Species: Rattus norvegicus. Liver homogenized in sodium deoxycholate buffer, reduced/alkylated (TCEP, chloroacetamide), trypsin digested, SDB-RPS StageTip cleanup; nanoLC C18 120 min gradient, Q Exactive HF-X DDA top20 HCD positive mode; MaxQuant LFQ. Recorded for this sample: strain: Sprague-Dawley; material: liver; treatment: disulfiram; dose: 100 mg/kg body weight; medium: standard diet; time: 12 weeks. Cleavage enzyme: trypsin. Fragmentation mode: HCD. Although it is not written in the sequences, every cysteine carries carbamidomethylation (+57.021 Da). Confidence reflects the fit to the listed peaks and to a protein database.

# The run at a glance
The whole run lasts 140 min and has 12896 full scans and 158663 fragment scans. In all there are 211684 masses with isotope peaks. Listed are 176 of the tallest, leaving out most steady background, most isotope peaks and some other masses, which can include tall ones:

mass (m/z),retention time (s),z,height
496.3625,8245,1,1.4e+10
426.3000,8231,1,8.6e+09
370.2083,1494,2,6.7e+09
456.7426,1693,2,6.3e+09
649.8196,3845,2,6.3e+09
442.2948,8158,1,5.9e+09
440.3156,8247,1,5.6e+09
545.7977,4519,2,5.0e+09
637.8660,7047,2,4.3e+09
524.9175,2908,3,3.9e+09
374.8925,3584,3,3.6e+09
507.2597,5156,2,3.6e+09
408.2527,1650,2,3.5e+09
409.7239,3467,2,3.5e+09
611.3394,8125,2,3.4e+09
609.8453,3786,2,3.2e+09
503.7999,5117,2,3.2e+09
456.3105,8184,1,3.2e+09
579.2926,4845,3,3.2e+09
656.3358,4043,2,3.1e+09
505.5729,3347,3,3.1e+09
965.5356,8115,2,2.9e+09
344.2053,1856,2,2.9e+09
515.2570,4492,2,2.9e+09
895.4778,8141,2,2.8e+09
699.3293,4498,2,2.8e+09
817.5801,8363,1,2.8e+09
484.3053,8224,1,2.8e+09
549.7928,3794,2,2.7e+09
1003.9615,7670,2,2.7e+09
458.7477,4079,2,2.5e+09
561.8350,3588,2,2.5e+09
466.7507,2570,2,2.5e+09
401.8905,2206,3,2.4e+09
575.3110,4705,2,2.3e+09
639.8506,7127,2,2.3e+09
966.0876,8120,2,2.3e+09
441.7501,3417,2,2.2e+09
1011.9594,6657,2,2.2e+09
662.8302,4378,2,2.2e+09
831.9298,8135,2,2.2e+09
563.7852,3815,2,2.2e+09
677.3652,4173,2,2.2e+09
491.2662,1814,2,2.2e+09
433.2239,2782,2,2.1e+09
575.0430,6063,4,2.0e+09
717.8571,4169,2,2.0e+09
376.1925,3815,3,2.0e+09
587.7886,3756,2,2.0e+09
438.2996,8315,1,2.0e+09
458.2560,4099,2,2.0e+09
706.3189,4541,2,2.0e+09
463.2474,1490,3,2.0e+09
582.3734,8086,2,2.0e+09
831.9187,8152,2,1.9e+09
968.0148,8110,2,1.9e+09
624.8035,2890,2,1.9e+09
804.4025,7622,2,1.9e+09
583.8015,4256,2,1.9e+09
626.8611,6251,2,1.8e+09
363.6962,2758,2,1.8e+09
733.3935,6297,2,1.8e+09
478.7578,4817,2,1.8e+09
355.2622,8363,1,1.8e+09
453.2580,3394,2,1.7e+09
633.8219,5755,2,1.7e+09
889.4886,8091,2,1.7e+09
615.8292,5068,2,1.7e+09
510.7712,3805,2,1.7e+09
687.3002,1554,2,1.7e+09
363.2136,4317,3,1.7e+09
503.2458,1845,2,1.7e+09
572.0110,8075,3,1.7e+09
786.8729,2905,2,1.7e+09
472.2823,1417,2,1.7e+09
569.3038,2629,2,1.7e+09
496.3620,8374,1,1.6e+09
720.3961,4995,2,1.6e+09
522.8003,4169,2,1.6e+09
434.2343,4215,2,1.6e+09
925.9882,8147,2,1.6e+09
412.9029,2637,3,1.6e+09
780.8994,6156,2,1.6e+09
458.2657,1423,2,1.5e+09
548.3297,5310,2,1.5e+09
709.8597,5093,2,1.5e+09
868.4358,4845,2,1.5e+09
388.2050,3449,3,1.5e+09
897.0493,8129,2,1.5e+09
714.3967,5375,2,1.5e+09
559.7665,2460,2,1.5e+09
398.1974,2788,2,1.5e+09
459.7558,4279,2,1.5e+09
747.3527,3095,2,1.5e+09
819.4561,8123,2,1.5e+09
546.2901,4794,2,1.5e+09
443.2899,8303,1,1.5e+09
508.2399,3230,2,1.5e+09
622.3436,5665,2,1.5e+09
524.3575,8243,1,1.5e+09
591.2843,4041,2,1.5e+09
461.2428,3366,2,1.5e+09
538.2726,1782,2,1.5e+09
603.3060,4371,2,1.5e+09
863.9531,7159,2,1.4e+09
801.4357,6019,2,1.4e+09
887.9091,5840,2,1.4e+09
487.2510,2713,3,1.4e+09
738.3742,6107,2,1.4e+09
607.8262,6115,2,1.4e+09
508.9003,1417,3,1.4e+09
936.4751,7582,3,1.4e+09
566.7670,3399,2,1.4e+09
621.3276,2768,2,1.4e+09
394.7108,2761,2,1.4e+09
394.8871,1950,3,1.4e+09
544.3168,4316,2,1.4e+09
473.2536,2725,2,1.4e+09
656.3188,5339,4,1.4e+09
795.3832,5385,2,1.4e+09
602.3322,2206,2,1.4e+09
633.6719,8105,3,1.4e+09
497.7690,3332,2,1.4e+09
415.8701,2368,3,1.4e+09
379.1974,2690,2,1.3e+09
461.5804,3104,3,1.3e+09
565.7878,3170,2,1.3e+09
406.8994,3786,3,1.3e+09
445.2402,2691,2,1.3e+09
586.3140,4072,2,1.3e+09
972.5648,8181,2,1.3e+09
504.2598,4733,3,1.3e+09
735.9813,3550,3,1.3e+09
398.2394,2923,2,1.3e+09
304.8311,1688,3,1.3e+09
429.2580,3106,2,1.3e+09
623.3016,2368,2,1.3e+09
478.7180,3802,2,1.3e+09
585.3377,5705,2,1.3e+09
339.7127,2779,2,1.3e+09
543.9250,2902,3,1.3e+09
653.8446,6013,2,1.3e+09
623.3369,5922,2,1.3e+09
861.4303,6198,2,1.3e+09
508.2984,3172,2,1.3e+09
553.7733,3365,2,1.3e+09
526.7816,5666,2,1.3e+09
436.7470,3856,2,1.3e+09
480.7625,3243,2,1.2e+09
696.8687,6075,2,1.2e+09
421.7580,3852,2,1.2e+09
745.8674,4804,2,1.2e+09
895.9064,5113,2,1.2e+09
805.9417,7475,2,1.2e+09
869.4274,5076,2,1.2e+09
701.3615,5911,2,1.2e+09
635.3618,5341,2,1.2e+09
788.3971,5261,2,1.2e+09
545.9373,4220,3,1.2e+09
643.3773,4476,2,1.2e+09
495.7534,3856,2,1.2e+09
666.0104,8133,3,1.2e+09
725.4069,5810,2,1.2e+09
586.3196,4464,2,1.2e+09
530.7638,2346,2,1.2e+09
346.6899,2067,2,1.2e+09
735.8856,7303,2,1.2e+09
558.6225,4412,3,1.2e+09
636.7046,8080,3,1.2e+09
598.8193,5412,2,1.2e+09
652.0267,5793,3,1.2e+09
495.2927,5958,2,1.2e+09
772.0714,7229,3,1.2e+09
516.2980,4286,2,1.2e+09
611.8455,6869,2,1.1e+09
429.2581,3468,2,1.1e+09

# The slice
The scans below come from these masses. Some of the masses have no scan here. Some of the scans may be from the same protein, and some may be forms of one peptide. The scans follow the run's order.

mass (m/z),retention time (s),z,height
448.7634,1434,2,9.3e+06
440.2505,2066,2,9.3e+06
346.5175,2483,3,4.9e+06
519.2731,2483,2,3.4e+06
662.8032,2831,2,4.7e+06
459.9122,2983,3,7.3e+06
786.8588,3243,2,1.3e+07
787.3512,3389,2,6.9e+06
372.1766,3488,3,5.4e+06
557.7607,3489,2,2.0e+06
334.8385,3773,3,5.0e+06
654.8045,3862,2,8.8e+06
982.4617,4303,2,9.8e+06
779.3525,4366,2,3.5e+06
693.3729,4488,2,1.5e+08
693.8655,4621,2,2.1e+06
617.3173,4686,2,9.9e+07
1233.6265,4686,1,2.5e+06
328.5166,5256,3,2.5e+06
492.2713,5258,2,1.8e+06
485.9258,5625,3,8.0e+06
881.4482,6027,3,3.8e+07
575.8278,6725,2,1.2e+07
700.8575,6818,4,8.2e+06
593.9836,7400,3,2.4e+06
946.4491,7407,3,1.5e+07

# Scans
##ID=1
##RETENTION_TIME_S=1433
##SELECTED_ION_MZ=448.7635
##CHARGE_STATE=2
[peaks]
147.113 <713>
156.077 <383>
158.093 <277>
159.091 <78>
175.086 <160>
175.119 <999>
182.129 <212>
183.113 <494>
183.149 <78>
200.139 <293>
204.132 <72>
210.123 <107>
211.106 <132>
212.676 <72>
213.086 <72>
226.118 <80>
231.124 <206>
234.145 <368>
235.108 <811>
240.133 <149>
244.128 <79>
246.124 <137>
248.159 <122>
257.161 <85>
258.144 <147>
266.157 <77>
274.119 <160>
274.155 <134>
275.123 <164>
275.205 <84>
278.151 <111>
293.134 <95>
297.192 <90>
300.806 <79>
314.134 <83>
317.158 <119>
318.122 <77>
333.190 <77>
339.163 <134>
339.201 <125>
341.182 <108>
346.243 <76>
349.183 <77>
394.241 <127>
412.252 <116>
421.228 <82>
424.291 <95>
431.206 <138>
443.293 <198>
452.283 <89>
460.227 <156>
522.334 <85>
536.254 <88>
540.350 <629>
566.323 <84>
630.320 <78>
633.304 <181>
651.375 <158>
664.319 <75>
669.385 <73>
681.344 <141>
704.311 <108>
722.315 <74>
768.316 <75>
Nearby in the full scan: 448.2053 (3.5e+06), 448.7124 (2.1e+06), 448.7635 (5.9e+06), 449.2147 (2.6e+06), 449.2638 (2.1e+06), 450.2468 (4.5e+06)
Leading candidate: QVEPPAKK (almost certain, 99%)
Protein: Pyrroline-5-carboxylate reductase 3 (Pycr3, A0A8I5Y6S6)
Peak assignments: y_1 at 147.113, y_5 at 540.350, a_2 at 200.139, y_4 at 443.293, y_6-H2O at 651.375, b_3-H2O at 339.163, b_2-NH3 at 211.106, int. PPAK at 394.241, b_2-H2O at 210.123, int. PAK at 297.192, y_2 at 275.205, y_3 at 346.243, y_6 at 669.385

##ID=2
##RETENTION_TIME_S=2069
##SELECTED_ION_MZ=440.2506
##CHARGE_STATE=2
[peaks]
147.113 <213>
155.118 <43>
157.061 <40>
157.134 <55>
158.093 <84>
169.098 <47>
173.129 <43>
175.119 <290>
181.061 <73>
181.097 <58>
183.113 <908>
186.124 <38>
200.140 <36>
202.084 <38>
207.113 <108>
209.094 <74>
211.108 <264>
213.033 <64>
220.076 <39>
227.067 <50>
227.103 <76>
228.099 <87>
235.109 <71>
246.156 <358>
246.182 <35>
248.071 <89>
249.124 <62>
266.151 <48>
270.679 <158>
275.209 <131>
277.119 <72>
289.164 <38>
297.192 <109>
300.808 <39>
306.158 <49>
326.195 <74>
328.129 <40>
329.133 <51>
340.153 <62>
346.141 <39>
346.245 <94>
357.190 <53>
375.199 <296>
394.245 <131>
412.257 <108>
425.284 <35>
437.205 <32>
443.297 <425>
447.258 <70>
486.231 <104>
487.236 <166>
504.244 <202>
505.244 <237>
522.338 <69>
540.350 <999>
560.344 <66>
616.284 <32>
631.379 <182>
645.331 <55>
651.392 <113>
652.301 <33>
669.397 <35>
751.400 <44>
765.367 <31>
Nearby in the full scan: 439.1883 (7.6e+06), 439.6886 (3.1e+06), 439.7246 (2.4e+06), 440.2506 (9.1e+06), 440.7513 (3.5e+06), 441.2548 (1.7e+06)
Against scan 1, the neutral mass is about 17.03 Da lighter. Shared peaks include scan 1's y_1, y_2, y_3, y_4, y_5 and y_6.
Leading candidate: (pyro)-QVEPPAKK (almost certain, 99%)
Protein: Pyrroline-5-carboxylate reductase 3 (Pycr3, A0A8I5Y6S6)
Peak assignments: y_5 at 540.350, a_2 at 183.113, y_4 at 443.297, b_2 at 211.108, y_1 at 147.113, y_5(2+) at 270.679, y_2 at 275.209, int. PPAK at 394.245, y_6-H2O at 651.392, int. PAK at 297.192, y_3 at 346.245, int. EP at 227.103, int. EP-H2O at 209.094, y_6-H2O(2+) at 326.195, b_3 at 340.153, int. PPA at 266.151, int. PA at 169.098, int. AK at 200.140, y_6 at 669.397, y_4-H2O at 425.284, b_4 at 437.205

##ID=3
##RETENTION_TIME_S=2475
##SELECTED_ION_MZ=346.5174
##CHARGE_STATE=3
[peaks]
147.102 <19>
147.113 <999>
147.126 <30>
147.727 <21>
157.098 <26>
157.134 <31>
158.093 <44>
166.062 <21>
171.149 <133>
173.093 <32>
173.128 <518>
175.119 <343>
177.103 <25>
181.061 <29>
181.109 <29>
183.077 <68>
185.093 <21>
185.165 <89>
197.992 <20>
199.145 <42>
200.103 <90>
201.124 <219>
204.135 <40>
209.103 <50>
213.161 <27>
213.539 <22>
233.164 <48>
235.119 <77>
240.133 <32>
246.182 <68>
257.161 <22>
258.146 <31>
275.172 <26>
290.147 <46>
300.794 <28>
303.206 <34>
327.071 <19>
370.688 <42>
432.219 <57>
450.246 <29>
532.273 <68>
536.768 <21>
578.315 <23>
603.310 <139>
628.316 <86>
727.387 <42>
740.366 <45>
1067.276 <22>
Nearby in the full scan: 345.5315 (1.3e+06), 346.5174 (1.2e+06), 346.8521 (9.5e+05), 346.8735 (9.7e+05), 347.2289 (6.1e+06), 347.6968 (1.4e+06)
Leading candidate: LSPHALEDR (almost certain, 99%)
Protein: Indoleamine 2,3-dioxygenase 2 (Ido2, F1LV46)
Peak assignments: a_2 at 173.128, y_1 at 175.119, b_2 at 201.124, y_5 at 603.310, y_4 at 532.273, b_8(2+) at 432.219, y_2 at 290.147, y_6 at 740.366, y_1-NH3 at 158.093, y_6(2+) at 370.688

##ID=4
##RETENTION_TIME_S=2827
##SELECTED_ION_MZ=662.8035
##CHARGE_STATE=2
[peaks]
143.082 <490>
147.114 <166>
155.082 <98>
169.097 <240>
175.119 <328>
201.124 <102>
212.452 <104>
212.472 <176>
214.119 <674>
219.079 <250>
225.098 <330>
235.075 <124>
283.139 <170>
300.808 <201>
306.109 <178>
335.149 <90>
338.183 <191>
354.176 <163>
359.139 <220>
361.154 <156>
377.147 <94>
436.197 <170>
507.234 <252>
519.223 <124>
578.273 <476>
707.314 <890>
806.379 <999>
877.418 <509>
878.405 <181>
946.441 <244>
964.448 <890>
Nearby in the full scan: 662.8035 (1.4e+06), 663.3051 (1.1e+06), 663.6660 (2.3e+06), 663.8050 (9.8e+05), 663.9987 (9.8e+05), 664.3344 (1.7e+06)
Leading candidate: AAAM(ox)SAVEAATCR (almost certain, 99%)
Protein: Pyrroline-5-carboxylate reductase 3 (Pycr3, A0A8I5Y6S6)
Peak assignments: y_7 at 806.379, y_9 at 964.448, y_6 at 707.314, b_3 at 214.119, y_8 at 877.418, b_2 at 143.082, y_5 at 578.273, y_1 at 175.119, y_4 at 507.234, int. AM(ox) at 219.079, y_9-H2O at 946.441, int. AM(ox)S at 306.109, y_3 at 436.197, b_4 at 361.154, b_6 at 519.223, int. M(ox)S at 235.075, int. AAM(ox)S at 377.147, y_2 at 335.149

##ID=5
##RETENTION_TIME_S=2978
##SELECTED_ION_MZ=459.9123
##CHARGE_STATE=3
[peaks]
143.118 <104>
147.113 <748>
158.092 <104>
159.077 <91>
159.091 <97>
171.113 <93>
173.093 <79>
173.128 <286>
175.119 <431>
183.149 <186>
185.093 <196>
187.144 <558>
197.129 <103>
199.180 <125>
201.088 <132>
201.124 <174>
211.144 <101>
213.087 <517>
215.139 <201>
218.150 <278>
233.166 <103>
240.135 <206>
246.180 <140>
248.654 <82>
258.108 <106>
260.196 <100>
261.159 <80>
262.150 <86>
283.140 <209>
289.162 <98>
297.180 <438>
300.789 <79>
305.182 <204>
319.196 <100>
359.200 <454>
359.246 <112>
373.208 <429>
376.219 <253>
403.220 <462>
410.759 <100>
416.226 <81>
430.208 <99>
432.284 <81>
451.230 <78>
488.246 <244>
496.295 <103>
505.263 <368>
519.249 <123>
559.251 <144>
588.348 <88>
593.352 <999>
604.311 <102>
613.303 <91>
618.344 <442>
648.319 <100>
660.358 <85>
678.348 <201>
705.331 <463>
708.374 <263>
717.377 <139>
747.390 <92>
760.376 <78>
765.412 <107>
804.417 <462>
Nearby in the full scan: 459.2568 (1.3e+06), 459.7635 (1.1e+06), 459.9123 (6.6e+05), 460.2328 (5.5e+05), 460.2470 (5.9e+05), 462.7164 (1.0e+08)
Leading candidate: KHSM(ox)LFIEASAK (almost certain, 99%)
Protein: Ras-related protein Rab-18 (Rab18, Q5EB77)
Peak assignments: y_1 at 147.113, y_6 at 618.344, y_5 at 505.263, y_2 at 218.150, y_4 at 376.219, y_3 at 305.182, y_2-NH3 at 201.124, y_7 at 765.412, b_6 at 760.376

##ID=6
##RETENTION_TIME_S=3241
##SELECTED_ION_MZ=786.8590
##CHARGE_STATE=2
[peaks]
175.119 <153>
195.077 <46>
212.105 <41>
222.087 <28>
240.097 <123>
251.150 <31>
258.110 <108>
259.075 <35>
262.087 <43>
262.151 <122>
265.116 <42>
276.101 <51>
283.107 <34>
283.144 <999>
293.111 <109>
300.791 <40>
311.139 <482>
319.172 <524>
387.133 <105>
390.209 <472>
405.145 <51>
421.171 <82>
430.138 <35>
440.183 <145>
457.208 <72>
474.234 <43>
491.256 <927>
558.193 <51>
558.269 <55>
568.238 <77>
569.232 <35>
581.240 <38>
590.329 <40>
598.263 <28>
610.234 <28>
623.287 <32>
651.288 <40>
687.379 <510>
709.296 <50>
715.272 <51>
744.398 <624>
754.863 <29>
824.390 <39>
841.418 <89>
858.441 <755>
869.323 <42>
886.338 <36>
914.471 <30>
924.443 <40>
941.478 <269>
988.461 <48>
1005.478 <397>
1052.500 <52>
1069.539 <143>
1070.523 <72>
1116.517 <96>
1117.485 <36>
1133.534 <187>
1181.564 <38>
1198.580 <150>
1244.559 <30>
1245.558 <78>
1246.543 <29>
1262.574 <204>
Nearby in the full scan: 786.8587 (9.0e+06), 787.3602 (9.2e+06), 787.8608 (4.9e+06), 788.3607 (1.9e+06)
Leading candidate: FYEQM(ox)NGPVTAGSR (almost certain, 99%)
Protein: Pyrroline-5-carboxylate reductase 3 (Pycr3, A0A8I5Y6S6)
Peak assignments: a_2 at 283.144, y_5 at 491.256, y_9 at 858.441, y_8 at 744.398, y_3 at 319.172, y_7 at 687.379, b_2 at 311.139, y_4 at 390.209, y_10 at 1005.478, y_10-CH4SO at 941.478, y_12 at 1262.574, y_11 at 1133.534, y_1 at 175.119, y_12-CH4SO at 1198.580, b_3 at 440.183, y_11-CH4SO at 1069.539, int. EQ-H2O at 240.097, y_2 at 262.151, int. YE at 293.111, int. EQ at 258.110, int. EQM(ox)-H2O at 387.133, y_11-NH3 at 1116.517, y_9-NH3 at 841.418, int. YEQ at 421.171, y_12-NH3 at 1245.558, b_4 at 568.238, y_11-H2O(2+) at 558.269, int. EQM(ox) at 405.145, b_5 at 715.272, int. QM(ox) at 276.101, int. M(ox)N at 262.087, y_5-NH3 at 474.234, int. YE-CO at 265.116, y_6 at 590.329, b_7 at 886.338, y_12-H2O at 1244.559, precursor-CH4SO(2+) at 754.863

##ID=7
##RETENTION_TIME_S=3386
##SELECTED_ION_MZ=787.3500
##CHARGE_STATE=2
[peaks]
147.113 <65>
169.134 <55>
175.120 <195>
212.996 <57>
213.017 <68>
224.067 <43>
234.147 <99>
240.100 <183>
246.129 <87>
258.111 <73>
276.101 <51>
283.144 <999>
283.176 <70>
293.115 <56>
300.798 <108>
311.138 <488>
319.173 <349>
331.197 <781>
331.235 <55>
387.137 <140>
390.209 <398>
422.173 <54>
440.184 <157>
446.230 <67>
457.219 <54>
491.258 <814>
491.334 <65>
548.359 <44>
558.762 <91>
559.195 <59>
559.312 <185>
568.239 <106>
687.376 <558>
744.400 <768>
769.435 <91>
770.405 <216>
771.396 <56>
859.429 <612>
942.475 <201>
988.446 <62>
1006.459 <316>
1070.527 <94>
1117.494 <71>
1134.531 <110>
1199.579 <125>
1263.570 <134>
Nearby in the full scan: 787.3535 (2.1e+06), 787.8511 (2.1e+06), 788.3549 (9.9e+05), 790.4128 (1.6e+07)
Relative to scan 6, the neutral mass is about 0.98 Da heavier. Recurring here: scan 6's b_3, b_4, y_1, y_3, y_4, y_5, y_7 and y_8. Moved by the same mass: that scan's y_9 to 859.429, y_10 to 1006.459, y_11 to 1134.531, y_12 to 1263.570.
Leading candidate: FYEQM(ox)N(deam)GPVTAGSR (almost certain, 99%)
Protein: Pyrroline-5-carboxylate reductase 3 (Pycr3, A0A8I5Y6S6)
Peak assignments: a_2 at 283.144, y_5 at 491.258, y_8 at 744.400, y_9 at 859.429, y_7 at 687.376, b_2 at 311.138, y_4 at 390.209, y_3 at 319.173, y_10 at 1006.459, y_1 at 175.120, int. EQ-H2O at 240.100, b_3 at 440.184, y_12 at 1263.570, y_11 at 1134.531, b_4 at 568.239, y_11-CH4SO at 1070.527, y_11-H2O(2+) at 558.762, int. EQ at 258.111, y_11-NH3 at 1117.494, y_10-H2O at 988.446, int. YE at 293.115, b_3-H2O at 422.173, int. QM(ox) at 276.101

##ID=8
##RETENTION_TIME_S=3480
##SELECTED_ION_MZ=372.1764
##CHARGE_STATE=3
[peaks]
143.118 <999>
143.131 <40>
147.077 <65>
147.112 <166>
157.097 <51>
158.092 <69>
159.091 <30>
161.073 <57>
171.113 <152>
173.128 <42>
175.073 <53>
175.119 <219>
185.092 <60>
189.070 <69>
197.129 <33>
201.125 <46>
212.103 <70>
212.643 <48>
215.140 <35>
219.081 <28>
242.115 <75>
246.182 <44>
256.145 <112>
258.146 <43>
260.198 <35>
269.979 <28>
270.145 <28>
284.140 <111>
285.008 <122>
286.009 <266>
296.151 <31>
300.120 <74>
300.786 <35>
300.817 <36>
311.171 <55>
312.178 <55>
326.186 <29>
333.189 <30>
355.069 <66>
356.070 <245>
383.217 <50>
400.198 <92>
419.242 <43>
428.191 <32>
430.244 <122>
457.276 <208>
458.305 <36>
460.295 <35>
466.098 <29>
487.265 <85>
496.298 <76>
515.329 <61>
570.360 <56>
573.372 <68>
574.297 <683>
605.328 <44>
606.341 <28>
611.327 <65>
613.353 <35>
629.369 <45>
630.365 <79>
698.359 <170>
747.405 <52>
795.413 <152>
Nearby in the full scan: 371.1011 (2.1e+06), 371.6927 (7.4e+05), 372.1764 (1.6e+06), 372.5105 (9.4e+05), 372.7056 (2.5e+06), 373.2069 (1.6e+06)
Leading candidate: MGMPSDLAHR (almost certain, 99%)
Protein: Pyrroline-5-carboxylate reductase 3 (Pycr3, A0A8I5Y6S6)
Peak assignments: y_1 at 175.119, y_6 at 698.359, y_7 at 795.413, y_4 at 496.298, y_1-NH3 at 158.092, b_2 at 189.070, y_5 at 611.327, a_2 at 161.073, y_2 at 312.178, y_3 at 383.217

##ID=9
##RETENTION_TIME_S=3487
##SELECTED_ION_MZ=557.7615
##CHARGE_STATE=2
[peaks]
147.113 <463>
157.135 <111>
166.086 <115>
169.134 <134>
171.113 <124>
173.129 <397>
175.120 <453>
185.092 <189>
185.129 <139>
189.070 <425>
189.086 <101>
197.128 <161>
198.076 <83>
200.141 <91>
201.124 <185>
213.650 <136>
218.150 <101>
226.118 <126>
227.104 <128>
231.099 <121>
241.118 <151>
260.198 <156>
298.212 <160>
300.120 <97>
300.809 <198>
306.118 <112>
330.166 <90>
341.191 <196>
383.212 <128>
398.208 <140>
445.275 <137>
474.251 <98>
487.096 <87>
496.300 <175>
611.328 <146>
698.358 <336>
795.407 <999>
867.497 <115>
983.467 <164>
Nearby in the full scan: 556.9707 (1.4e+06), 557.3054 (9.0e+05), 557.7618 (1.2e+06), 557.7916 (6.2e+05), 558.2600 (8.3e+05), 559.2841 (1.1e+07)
The same neutral mass as scan 8, at another charge and at about the same time. The peaks in common include scan 8's b_2, y_1, y_3, y_4, y_5, y_6 and y_7.
Leading candidate: MGMPSDLAHR (almost certain, 99%)
Protein: Pyrroline-5-carboxylate reductase 3 (Pycr3, A0A8I5Y6S6)
Peak assignments: y_7 at 795.407, y_1 at 175.120, b_2 at 189.070, y_6 at 698.358, y_4 at 496.300, y_9 at 983.467, y_5 at 611.328, y_7(2+) at 398.208, y_3 at 383.212, int. PSD at 300.120

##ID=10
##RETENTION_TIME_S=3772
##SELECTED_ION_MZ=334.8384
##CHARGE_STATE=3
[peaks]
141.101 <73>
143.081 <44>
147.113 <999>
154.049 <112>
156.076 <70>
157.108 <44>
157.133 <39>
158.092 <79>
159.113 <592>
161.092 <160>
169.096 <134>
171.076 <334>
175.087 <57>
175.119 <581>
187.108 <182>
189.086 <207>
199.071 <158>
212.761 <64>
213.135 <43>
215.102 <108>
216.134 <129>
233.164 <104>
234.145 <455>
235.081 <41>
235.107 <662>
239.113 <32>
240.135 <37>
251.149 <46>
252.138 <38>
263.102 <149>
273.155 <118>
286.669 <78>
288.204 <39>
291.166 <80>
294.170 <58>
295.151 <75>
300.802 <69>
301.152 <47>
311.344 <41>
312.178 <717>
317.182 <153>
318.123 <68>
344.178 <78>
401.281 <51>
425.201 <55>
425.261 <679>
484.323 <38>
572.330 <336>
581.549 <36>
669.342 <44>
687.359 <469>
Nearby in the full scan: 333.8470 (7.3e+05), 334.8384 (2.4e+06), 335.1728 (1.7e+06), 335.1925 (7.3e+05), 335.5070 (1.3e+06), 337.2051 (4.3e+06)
Leading candidate: ESVDFLHR (almost certain, 99%)
Protein: Indoleamine 2,3-dioxygenase 2 (Ido2, F1LV46)
Peak assignments: y_2 at 312.178, y_3 at 425.261, y_1 at 175.119, y_5 at 687.359, y_4 at 572.330, a_2 at 189.086, b_2-H2O at 199.071, y_1-NH3 at 158.092, y_4(2+) at 286.669, y_5(2+) at 344.178, y_2-NH3 at 295.151, y_5-H2O at 669.342, y_1-H2O at 157.108, y_3(2+) at 213.135

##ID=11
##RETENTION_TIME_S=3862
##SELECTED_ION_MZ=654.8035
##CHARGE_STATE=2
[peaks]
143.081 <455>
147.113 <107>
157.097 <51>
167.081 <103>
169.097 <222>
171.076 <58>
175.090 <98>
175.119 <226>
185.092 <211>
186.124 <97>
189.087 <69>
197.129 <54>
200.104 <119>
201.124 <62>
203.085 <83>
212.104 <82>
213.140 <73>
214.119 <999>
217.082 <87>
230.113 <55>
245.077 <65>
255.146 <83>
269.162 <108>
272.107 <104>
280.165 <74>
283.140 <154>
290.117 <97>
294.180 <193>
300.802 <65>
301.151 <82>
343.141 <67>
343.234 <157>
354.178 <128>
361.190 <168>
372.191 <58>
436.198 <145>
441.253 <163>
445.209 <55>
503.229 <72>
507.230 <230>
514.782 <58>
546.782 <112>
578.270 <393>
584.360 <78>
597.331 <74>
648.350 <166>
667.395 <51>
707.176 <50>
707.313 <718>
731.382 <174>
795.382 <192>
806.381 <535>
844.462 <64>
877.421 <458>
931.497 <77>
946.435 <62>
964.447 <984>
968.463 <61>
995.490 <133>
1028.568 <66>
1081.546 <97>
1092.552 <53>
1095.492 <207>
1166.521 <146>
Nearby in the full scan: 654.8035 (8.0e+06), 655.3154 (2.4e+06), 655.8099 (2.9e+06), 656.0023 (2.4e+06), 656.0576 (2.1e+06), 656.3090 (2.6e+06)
Compared with scan 4, this peptide measures about 16.00 Da lighter. Recurring here: that scan's y_1, y_3, y_4, y_5, y_6, y_7, y_8 and y_9. Moved by the same mass: scan 4's b_6 to 503.229.
Leading candidate: AAAMSAVEAATCR (almost certain, 99%)
Protein: Pyrroline-5-carboxylate reductase 3 (Pycr3, A0A8I5Y6S6)
Peak assignments: b_3 at 214.119, y_9 at 964.447, y_6 at 707.313, y_7 at 806.381, y_8 at 877.421, b_2 at 143.081, y_5 at 578.270, y_4 at 507.230, y_1 at 175.119, y_10 at 1095.492, y_11 at 1166.521, y_3 at 436.198, int. AMS-H2O at 272.107, int. AM-CO at 175.090, a_3 at 186.124, int. AMS at 290.117, int. AM at 203.085, b_6 at 503.229, y_9-H2O at 946.435

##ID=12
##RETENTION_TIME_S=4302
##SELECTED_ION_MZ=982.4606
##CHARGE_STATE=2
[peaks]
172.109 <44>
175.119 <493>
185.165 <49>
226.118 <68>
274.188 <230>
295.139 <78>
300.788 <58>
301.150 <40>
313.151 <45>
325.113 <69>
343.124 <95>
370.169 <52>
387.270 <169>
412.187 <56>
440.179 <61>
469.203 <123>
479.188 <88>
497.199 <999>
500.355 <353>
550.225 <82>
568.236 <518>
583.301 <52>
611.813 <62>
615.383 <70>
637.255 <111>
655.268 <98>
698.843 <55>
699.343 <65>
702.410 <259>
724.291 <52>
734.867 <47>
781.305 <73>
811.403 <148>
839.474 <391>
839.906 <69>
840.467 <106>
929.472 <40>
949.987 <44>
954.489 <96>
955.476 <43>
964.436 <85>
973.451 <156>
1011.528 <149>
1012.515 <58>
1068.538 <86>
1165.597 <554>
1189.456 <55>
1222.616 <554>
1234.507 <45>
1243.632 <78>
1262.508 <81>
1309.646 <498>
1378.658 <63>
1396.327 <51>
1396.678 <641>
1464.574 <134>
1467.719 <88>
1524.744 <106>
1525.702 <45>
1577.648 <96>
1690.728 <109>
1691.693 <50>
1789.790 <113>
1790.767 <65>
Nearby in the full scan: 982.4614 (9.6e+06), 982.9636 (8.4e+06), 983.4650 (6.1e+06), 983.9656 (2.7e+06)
Leading candidate: (pyro)-QSSGPGASSGPGGDHSDLIVR (almost certain, 99%)
Protein: a variant or close relative of Pyrroline-5-carboxylate reductase 3 (Pycr3, A0A8I5Y6S6)
Peak assignments: b_6 at 497.199, y_14 at 1396.678, y_11 at 1165.597, y_12 at 1222.616, b_7 at 568.236, y_13 at 1309.646, y_1 at 175.119, y_7 at 839.474, y_4 at 500.355, y_6 at 702.410, y_2 at 274.188, y_3 at 387.270, precursor-H2O(2+) at 973.451, y_9 at 1011.528, y_17(2+) at 811.403, b_17 at 1464.574, a_6 at 469.203, b_20 at 1789.790, b_8-H2O at 637.255, b_19 at 1690.728, y_16 at 1524.744, b_8 at 655.268, b_18 at 1577.648, b_4 at 343.124, b_6-H2O at 479.188, y_15 at 1467.719, y_10 at 1068.538, b_7-H2O at 550.225, b_15 at 1262.508, b_10-H2O at 781.305, y_5 at 615.383, y_18(2+) at 839.906, b_4-H2O at 325.113, int. PGA at 226.118, y_14(2+) 13C at 699.343, y_14-H2O at 1378.658, y_12(2+) at 611.813, b_5 at 440.179, y_14(2+) at 698.843, y_11(2+) at 583.301, b_9-H2O at 724.291, int. PGAS at 313.151, a_15 at 1234.507

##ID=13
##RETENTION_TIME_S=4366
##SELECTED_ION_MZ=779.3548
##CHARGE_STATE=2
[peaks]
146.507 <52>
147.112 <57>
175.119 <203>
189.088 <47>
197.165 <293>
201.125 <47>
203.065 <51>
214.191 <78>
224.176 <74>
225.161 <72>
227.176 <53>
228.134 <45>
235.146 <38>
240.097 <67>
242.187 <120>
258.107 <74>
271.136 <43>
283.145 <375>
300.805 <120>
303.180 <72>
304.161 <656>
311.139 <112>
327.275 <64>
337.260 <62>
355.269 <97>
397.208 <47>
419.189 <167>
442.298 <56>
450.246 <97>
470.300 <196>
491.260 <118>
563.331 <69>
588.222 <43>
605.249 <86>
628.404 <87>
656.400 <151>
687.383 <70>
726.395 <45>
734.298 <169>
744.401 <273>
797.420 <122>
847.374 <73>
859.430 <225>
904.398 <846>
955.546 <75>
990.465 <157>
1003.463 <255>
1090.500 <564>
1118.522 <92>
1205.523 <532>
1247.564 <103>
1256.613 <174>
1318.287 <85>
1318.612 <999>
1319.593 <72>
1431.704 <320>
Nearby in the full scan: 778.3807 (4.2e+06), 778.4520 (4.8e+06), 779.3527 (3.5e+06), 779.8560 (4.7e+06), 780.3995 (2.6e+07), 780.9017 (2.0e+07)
Against scan 7, this peptide measures about 15.99 Da lighter. Shared peaks include scan 7's b_2, y_1, y_5, y_7, y_8 and y_9. Shifted by that mass: scan 7's y_10 to 990.465, y_11 to 1118.522, y_12 to 1247.564.
Leading candidate: FYEQMN(deam)GPVTAGSR (almost certain, 99%)
Protein: Pyrroline-5-carboxylate reductase 3 (Pycr3, A0A8I5Y6S6)
Peak assignments: a_2 at 283.145, y_8 at 744.401, y_9 at 859.430, y_1 at 175.119, y_10 at 990.465, y_5 at 491.260, b_2 at 311.139, y_12 at 1247.564, y_11 at 1118.522, y_7 at 687.383, y_8-H2O at 726.395

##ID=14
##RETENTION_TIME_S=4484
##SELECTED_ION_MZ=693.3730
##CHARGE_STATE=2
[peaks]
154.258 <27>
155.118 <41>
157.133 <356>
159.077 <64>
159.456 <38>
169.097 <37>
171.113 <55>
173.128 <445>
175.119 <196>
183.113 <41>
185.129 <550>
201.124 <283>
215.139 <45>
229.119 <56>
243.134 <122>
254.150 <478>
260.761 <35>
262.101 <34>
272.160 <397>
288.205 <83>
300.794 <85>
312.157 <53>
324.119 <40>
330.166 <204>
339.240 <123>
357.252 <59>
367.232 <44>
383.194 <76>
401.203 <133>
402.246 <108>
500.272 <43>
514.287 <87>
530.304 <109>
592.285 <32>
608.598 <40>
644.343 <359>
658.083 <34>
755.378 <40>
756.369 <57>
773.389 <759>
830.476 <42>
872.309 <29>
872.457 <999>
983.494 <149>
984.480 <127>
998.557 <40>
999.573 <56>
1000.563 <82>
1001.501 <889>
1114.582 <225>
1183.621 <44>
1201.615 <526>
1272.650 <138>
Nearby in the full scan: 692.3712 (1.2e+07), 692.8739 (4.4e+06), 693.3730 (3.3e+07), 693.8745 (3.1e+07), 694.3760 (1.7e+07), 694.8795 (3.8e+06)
Leading candidate: IASLEVENQNLR (almost certain, 99%)
Protein: Pyrroline-5-carboxylate reductase 3 (Pycr3, A0A8I5Y6S6)
Peak assignments: y_7 at 872.457, y_8 at 1001.501, y_6 at 773.389, b_2 at 185.129, y_10 at 1201.615, b_3-H2O at 254.150, int. SL-CO at 173.128, b_3 at 272.160, y_5 at 644.343, a_2 at 157.133, int. SL at 201.124, y_9 at 1114.582, int. SLE at 330.166, y_1 at 175.119, y_8-H2O at 983.494, y_11 at 1272.650, int. ASLE at 401.203, int. LE at 243.134, y_4 at 530.304, y_3 at 402.246, b_5 at 514.287, y_2 at 288.205, int. AS at 159.077, y_6-NH3 at 756.369, int. EV at 229.119, int. SLE-H2O at 312.157, int. LE-CO at 215.139, b_4-H2O at 367.232, int. SL-H2O at 183.113, y_6-H2O at 755.378

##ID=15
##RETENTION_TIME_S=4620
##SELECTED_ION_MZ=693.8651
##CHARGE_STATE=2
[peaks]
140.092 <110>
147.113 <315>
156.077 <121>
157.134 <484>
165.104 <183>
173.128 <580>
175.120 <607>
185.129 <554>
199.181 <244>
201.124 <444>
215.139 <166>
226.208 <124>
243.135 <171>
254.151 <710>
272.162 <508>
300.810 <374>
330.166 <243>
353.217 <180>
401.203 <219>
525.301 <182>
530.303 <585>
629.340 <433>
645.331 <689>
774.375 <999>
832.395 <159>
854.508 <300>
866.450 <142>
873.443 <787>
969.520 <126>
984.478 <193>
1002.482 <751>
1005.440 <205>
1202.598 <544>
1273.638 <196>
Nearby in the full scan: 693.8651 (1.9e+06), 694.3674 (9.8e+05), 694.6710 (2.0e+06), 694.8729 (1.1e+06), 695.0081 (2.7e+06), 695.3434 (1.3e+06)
Against scan 14, the neutral mass is about 0.98 Da heavier. Recurring here: that scan's b_2, b_3, y_1 and y_4. Moved by the same mass: scan 14's y_5 to 645.331, y_6 to 774.375, y_7 to 873.443, y_8 to 1002.482, y_10 to 1202.598.
Leading candidate: IASLEVEN(deam)QNLR (highly likely, 95%)
Protein: Pyrroline-5-carboxylate reductase 3 (Pycr3, A0A8I5Y6S6)
Peak assignments: y_6 at 774.375, y_7 at 873.443, y_8 at 1002.482, b_3-H2O at 254.151, y_5 at 645.331, y_1 at 175.120, y_4 at 530.303, int. SL-CO at 173.128, b_2 at 185.129, y_10 at 1202.598, b_3 at 272.162, a_2 at 157.134, int. SL at 201.124, int. SLE at 330.166, int. ASLE at 401.203, y_11 at 1273.638, y_8-H2O at 984.478, int. LE at 243.135, int. LE-CO at 215.139

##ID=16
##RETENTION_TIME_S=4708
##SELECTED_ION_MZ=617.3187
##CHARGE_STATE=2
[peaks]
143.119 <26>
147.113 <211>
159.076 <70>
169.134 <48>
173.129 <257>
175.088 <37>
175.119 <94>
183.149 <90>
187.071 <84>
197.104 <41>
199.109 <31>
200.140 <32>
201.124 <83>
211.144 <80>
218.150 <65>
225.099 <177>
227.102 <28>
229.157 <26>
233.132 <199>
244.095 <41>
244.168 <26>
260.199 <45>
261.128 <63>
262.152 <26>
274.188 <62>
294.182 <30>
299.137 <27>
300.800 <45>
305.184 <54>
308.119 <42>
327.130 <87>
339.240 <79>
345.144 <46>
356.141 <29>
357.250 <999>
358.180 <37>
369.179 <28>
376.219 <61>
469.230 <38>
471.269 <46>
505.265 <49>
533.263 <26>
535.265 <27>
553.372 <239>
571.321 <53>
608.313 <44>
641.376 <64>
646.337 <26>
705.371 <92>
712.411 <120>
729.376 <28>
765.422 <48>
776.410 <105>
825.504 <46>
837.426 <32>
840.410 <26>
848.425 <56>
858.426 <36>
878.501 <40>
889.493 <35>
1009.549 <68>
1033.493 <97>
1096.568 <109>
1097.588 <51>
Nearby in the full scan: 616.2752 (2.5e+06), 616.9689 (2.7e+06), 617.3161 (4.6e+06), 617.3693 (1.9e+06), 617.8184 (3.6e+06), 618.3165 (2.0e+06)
Relative to scan 5, this peptide measures about 144.09 Da lighter. Recurring here: scan 5's y_1, y_2, y_3, y_4, y_5 and y_7.
Leading candidate: HSMLFIEASAK (almost certain, 99%)
Protein: Ras-related protein Rab-18 (Rab18, Q5EB77)
Peak assignments: y_1 at 147.113, b_2 at 225.099, y_10 at 1096.568, y_2-NH3 at 201.124, y_9 at 1009.549, y_2 at 218.150, y_4 at 376.219, y_3 at 305.184, y_5 at 505.265, y_7 at 765.422, precursor-H2O(2+) at 608.313, a_2 at 197.104, y_8 at 878.501, b_4 at 469.230, b_7 at 858.426, y_2-H2O at 200.140, b_3 at 356.141, b_6 at 729.376, b_10-H2O(2+) at 535.265, b_7-H2O at 840.410

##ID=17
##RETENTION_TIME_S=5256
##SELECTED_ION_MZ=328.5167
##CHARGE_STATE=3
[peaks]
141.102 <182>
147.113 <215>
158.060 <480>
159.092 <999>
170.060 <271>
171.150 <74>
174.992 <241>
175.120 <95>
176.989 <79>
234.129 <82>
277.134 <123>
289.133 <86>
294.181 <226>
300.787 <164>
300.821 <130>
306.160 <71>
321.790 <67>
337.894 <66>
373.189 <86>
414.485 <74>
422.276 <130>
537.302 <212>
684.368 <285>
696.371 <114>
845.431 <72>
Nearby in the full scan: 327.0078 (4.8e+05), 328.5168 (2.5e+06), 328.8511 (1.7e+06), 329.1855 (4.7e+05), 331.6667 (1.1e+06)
Leading candidate: IWFDKFK (almost certain, 99%)
Protein: Pyrroline-5-carboxylate reductase 3 (Pycr3, A0A8I5Y6S6)
Peak assignments: W immonium at 159.092, y_5 at 684.368, y_2 at 294.181, y_1 at 147.113, y_4 at 537.302, y_3 at 422.276

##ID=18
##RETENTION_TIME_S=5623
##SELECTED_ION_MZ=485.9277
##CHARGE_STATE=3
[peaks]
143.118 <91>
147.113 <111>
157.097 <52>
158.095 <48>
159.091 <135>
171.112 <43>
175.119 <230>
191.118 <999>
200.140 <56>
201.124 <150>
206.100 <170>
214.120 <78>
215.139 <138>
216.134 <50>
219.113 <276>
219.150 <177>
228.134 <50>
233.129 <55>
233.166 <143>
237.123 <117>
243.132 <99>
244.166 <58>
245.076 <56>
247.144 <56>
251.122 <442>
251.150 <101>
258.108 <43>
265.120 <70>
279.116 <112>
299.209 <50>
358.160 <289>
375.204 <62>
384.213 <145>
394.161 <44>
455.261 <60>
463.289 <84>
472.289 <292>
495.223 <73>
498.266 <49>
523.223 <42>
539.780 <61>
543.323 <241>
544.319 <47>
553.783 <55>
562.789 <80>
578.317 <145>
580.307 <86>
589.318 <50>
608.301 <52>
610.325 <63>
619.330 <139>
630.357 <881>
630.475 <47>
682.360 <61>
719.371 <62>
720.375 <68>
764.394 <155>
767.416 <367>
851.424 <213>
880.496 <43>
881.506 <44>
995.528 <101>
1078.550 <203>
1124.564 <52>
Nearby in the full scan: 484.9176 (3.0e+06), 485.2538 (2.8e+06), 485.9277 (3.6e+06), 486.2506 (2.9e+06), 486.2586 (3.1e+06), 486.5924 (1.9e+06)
Leading candidate: AFLEDLHSAPSLR (highly likely, 90%)
Protein: Indoleamine 2,3-dioxygenase 2 (Ido2, F1LV46)
Peak assignments: a_2 at 191.118, y_6 at 630.357, y_7 at 767.416, y_4 at 472.289, int. LED at 358.160, b_2 at 219.113, y_5 at 543.323, y_1 at 175.119, int. SL at 201.124, y_7(2+) at 384.213, y_11(2+) at 619.330, int. LE-CO at 215.139, int. LH at 251.150, y_9 at 995.528, int. LE at 243.132, y_10(2+) at 562.789, int. EDLH at 495.223, y_11-H2O(2+) at 610.325, y_7-H2O(2+) at 375.204, y_4-NH3 at 455.261, int. ED at 245.076, y_10-H2O(2+) at 553.783, y_10 at 1124.564, y_4-NH3(2+) at 228.134, y_9(2+) at 498.266, y_1-NH3 at 158.095, y_8 13C at 881.506, y_8 at 880.496
Likely interfering peptide: MFVGGLSWDTSKK (3+, m/z 485.92): y_1 at 147.113, b_2 at 279.116, y_4 at 463.289, y_5 at 578.317, y_6 at 764.394, y_7 at 851.424, y_10 at 1078.550

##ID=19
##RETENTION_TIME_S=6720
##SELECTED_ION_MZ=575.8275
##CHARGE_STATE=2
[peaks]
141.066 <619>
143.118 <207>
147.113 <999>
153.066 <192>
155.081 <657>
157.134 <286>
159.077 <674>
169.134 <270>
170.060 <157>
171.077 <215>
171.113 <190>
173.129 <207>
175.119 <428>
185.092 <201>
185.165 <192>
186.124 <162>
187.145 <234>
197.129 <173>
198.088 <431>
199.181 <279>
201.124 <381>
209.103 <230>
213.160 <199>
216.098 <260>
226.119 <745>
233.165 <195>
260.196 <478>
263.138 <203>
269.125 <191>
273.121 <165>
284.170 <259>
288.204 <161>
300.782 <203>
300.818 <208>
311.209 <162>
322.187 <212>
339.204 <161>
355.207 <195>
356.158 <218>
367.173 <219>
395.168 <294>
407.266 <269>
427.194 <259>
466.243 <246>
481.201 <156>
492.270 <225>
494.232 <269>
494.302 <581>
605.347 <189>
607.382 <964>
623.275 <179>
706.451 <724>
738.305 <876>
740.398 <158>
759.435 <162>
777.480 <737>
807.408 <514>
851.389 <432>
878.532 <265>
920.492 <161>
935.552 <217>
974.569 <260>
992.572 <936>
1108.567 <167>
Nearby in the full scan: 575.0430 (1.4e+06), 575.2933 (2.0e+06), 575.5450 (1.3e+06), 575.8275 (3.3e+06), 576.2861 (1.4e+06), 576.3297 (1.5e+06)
Leading candidate: GTGGTAVLSFLK (almost certain, 99%)
Protein: Indoleamine 2,3-dioxygenase 2 (Ido2, F1LV46)
Peak assignments: y_1 at 147.113, y_5 at 607.382, y_10 at 992.572, y_7 at 777.480, y_6 at 706.451, b_2 at 159.077, b_2-H2O at 141.066, y_4 at 494.302, y_2 at 260.196, b_3-H2O at 198.088, int. LS at 201.124, y_3 at 407.266, y_8 at 878.532, y_10-H2O at 974.569, b_3 at 216.098, b_6-H2O at 427.194, b_5-H2O at 356.158, y_9 at 935.552, int. AV-CO at 143.118, int. LS-CO at 173.129, int. VL at 213.160, int. VL-CO at 185.165, int. AV at 171.113, b_4 at 273.121
Likely interfering peptide: AADHVEDLPGALSTLSDLHAHK (4+, m/z 575.04): y_2 at 284.170, y_3 at 355.207, b_4 at 395.168, y_4 at 492.270, b_6 at 623.275, b_7 at 738.305, y_7 at 807.408, b_8 at 851.389, y_8 at 920.492

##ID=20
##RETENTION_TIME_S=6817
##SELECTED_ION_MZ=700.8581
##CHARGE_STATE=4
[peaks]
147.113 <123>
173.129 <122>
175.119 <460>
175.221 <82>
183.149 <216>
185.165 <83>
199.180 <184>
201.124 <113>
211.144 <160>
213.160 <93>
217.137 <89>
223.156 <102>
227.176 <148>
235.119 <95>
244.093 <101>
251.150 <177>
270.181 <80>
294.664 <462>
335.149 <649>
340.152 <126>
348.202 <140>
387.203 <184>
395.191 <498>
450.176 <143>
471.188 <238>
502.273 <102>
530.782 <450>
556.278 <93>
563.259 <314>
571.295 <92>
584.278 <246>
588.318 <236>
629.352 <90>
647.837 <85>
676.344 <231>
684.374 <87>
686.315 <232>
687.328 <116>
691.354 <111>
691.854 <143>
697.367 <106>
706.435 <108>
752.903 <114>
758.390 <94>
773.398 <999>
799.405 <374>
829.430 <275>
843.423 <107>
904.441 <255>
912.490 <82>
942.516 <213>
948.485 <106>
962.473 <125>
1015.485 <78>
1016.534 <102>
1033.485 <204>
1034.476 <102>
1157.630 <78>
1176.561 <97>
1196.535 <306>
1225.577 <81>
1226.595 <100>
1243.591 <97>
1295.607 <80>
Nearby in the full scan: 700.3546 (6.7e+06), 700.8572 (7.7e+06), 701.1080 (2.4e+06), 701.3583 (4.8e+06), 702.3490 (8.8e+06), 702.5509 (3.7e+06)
Leading candidate: LPHLIESHQLQAHVYEMPLLDCR via the M+1 peak (almost certain, 99%)
Protein: Indoleamine 2,3-dioxygenase 2 (Ido2, F1LV46)
Peak assignments: y_6 at 773.398, y_2 at 335.149, y_1 at 175.119, y_4 at 563.259, y_9 at 1196.535, y_7 at 904.441, y_5 at 676.344, a_2 at 183.149, y_8 at 1033.485, y_6(2+) at 387.203, int. LI-CO at 199.180, int. HL at 251.150, b_2 at 211.144, int. LI at 227.176, y_3 at 450.176, b_3 at 348.202, b_13(2+) at 752.903, b_16(2+) at 948.485, int. HL-CO at 223.156, b_13(3+) at 502.273, y_20(2+) at 1226.595, int. PH at 235.119, b_12(2+) at 684.374, y_10 at 1295.607

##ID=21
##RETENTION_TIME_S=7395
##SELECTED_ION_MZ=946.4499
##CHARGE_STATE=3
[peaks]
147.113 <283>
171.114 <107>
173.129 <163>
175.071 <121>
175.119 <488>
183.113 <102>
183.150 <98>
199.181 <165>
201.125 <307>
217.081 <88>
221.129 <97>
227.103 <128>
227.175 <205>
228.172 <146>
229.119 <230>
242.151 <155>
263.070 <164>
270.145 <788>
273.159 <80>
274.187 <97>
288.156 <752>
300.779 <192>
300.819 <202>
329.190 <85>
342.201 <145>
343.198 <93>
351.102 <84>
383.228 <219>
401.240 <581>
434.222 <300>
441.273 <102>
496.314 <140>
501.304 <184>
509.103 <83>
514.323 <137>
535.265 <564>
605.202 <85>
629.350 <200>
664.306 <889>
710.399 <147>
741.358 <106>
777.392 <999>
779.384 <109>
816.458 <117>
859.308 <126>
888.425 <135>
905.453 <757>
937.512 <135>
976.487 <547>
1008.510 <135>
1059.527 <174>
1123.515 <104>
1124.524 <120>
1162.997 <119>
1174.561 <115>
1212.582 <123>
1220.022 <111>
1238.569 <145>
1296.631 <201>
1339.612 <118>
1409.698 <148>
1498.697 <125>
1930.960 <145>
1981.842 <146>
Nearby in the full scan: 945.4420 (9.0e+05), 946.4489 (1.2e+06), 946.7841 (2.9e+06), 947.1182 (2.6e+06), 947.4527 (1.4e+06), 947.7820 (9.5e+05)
Leading candidate: SSILLDVKPWDDETDM(ox)AQLETCVR (almost certain, 99%)
Protein: Pyrroline-5-carboxylate reductase 3 (Pycr3, A0A8I5Y6S6)
Peak assignments: y_6 at 777.392, y_5 at 664.306, b_3-H2O at 270.145, y_7 at 905.453, b_3 at 288.156, b_4 at 401.240, y_4 at 535.265, y_8 at 976.487, y_1 at 175.119, int. SI at 201.125, y_3 at 434.222, int. LD at 229.119, b_4-H2O at 383.228, int. IL at 227.175, b_6 at 629.350, y_9-CH4SO at 1059.527, int. IL-CO at 199.181, int. DM(ox) at 263.070, int. SI-CO at 173.129, int. QL at 242.151, b_7-H2O at 710.399, int. VK at 228.172, y_16 at 1981.842, int. LLD at 342.201, b_5-H2O at 496.314, b_5 at 514.323, y_7-NH3 at 888.425, b_2 at 175.071, y_9 13C at 1124.524, y_11 at 1339.612, b_13-NH3(2+) at 741.358, y_9 at 1123.515, int. LLDV at 441.273, int. SI-H2O at 183.113, y_2 at 274.187, int. DVK at 343.198, int. TD at 217.081

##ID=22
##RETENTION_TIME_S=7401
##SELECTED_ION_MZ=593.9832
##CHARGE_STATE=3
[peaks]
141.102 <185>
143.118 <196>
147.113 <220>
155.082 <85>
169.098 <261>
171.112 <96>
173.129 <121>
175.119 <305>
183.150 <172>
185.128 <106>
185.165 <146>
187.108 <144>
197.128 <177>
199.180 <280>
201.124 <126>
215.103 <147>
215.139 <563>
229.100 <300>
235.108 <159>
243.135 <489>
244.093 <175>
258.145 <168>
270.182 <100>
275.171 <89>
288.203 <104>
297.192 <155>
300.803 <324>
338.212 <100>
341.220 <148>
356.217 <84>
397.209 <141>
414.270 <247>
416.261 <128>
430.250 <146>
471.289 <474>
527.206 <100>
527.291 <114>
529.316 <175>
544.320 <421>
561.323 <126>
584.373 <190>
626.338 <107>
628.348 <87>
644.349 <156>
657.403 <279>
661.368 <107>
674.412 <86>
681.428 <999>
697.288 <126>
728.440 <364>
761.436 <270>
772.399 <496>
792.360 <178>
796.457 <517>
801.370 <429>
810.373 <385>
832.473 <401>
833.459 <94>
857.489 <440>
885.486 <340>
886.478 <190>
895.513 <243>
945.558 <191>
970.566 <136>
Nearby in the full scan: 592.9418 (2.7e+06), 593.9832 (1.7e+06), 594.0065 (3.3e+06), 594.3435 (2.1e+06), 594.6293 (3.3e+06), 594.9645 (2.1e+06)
Leading candidate: QHSQDTLLEALQQLR (almost certain, 99%)
Protein: Indoleamine 2,3-dioxygenase 2 (Ido2, F1LV46)
Peak assignments: y_7 at 857.489, y_4 at 544.320, b_7 at 810.373, y_6 at 728.440, y_1 at 175.119, y_5 at 657.403, b_7-H2O at 792.360, y_8 at 970.566, y_3 at 416.261, b_6 at 697.288, y_4-NH3 at 527.291, y_2 at 288.203, int. LLE at 356.217
Likely interfering peptide: KMGLVDQLVDPLGPGIK (3+, m/z 594.01): y_1 at 147.113, y_4 at 414.270, b_4 at 430.250, y_5 at 471.289, b_5 at 529.316, y_6 at 584.373, y_7 at 681.428, b_7 at 772.399, y_8 at 796.457, b_8 at 885.486

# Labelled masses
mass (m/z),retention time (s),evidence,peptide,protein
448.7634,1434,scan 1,QVEPPAKK,Pycr3
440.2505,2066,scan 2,(pyro)-QVEPPAKK,Pycr3
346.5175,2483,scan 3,LSPHALEDR,Ido2
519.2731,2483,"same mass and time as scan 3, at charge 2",LSPHALEDR,Ido2
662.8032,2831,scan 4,AAAM(ox)SAVEAATCR,Pycr3
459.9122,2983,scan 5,KHSM(ox)LFIEASAK,Rab18
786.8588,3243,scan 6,FYEQM(ox)NGPVTAGSR,Pycr3
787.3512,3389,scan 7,FYEQM(ox)N(deam)GPVTAGSR,Pycr3
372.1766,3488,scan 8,MGMPSDLAHR,Pycr3
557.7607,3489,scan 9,MGMPSDLAHR,Pycr3
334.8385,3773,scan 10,ESVDFLHR,Ido2
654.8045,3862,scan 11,AAAMSAVEAATCR,Pycr3
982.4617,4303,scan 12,(pyro)-QSSGPGASSGPGGDHSDLIVR,a variant or close relative of Pycr3
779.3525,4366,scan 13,FYEQMN(deam)GPVTAGSR,Pycr3
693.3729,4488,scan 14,IASLEVENQNLR,Pycr3
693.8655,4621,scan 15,IASLEVEN(deam)QNLR,Pycr3
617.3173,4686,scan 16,HSMLFIEASAK,Rab18
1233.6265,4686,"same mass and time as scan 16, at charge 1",HSMLFIEASAK,Rab18
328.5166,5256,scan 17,IWFDKFK,Pycr3
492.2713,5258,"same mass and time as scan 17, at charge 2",IWFDKFK,Pycr3
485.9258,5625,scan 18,AFLEDLHSAPSLR,Ido2
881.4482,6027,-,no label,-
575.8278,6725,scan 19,GTGGTAVLSFLK,Ido2
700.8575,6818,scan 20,LPHLIESHQLQAHVYEMPLLDCR via the M+1 peak,Ido2
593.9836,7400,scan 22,QHSQDTLLEALQQLR,Ido2
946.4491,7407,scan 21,SSILLDVKPWDDETDM(ox)AQLETCVR,Pycr3

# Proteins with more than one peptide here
- Scans 1, 2, 4, 6, 7, 8, 9, 11, 12, 13, 14, 15, 17 and 21: 8 peptides of Pyrroline-5-carboxylate reductase 3 (Pycr3, A0A8I5Y6S6) or of its close relatives.
- Scans 3, 10, 18, 19, 20 and 22: 6 peptides of Indoleamine 2,3-dioxygenase 2 (Ido2, F1LV46). These scans cover residues 50-72, 194-208, 288-295, 306-318 and 370-390 of its 405 residues.
- Scans 5 and 16: 2 peptides of Ras-related protein Rab-18 (Rab18, Q5EB77). These scans cover residues 142-153 of its 206 residues.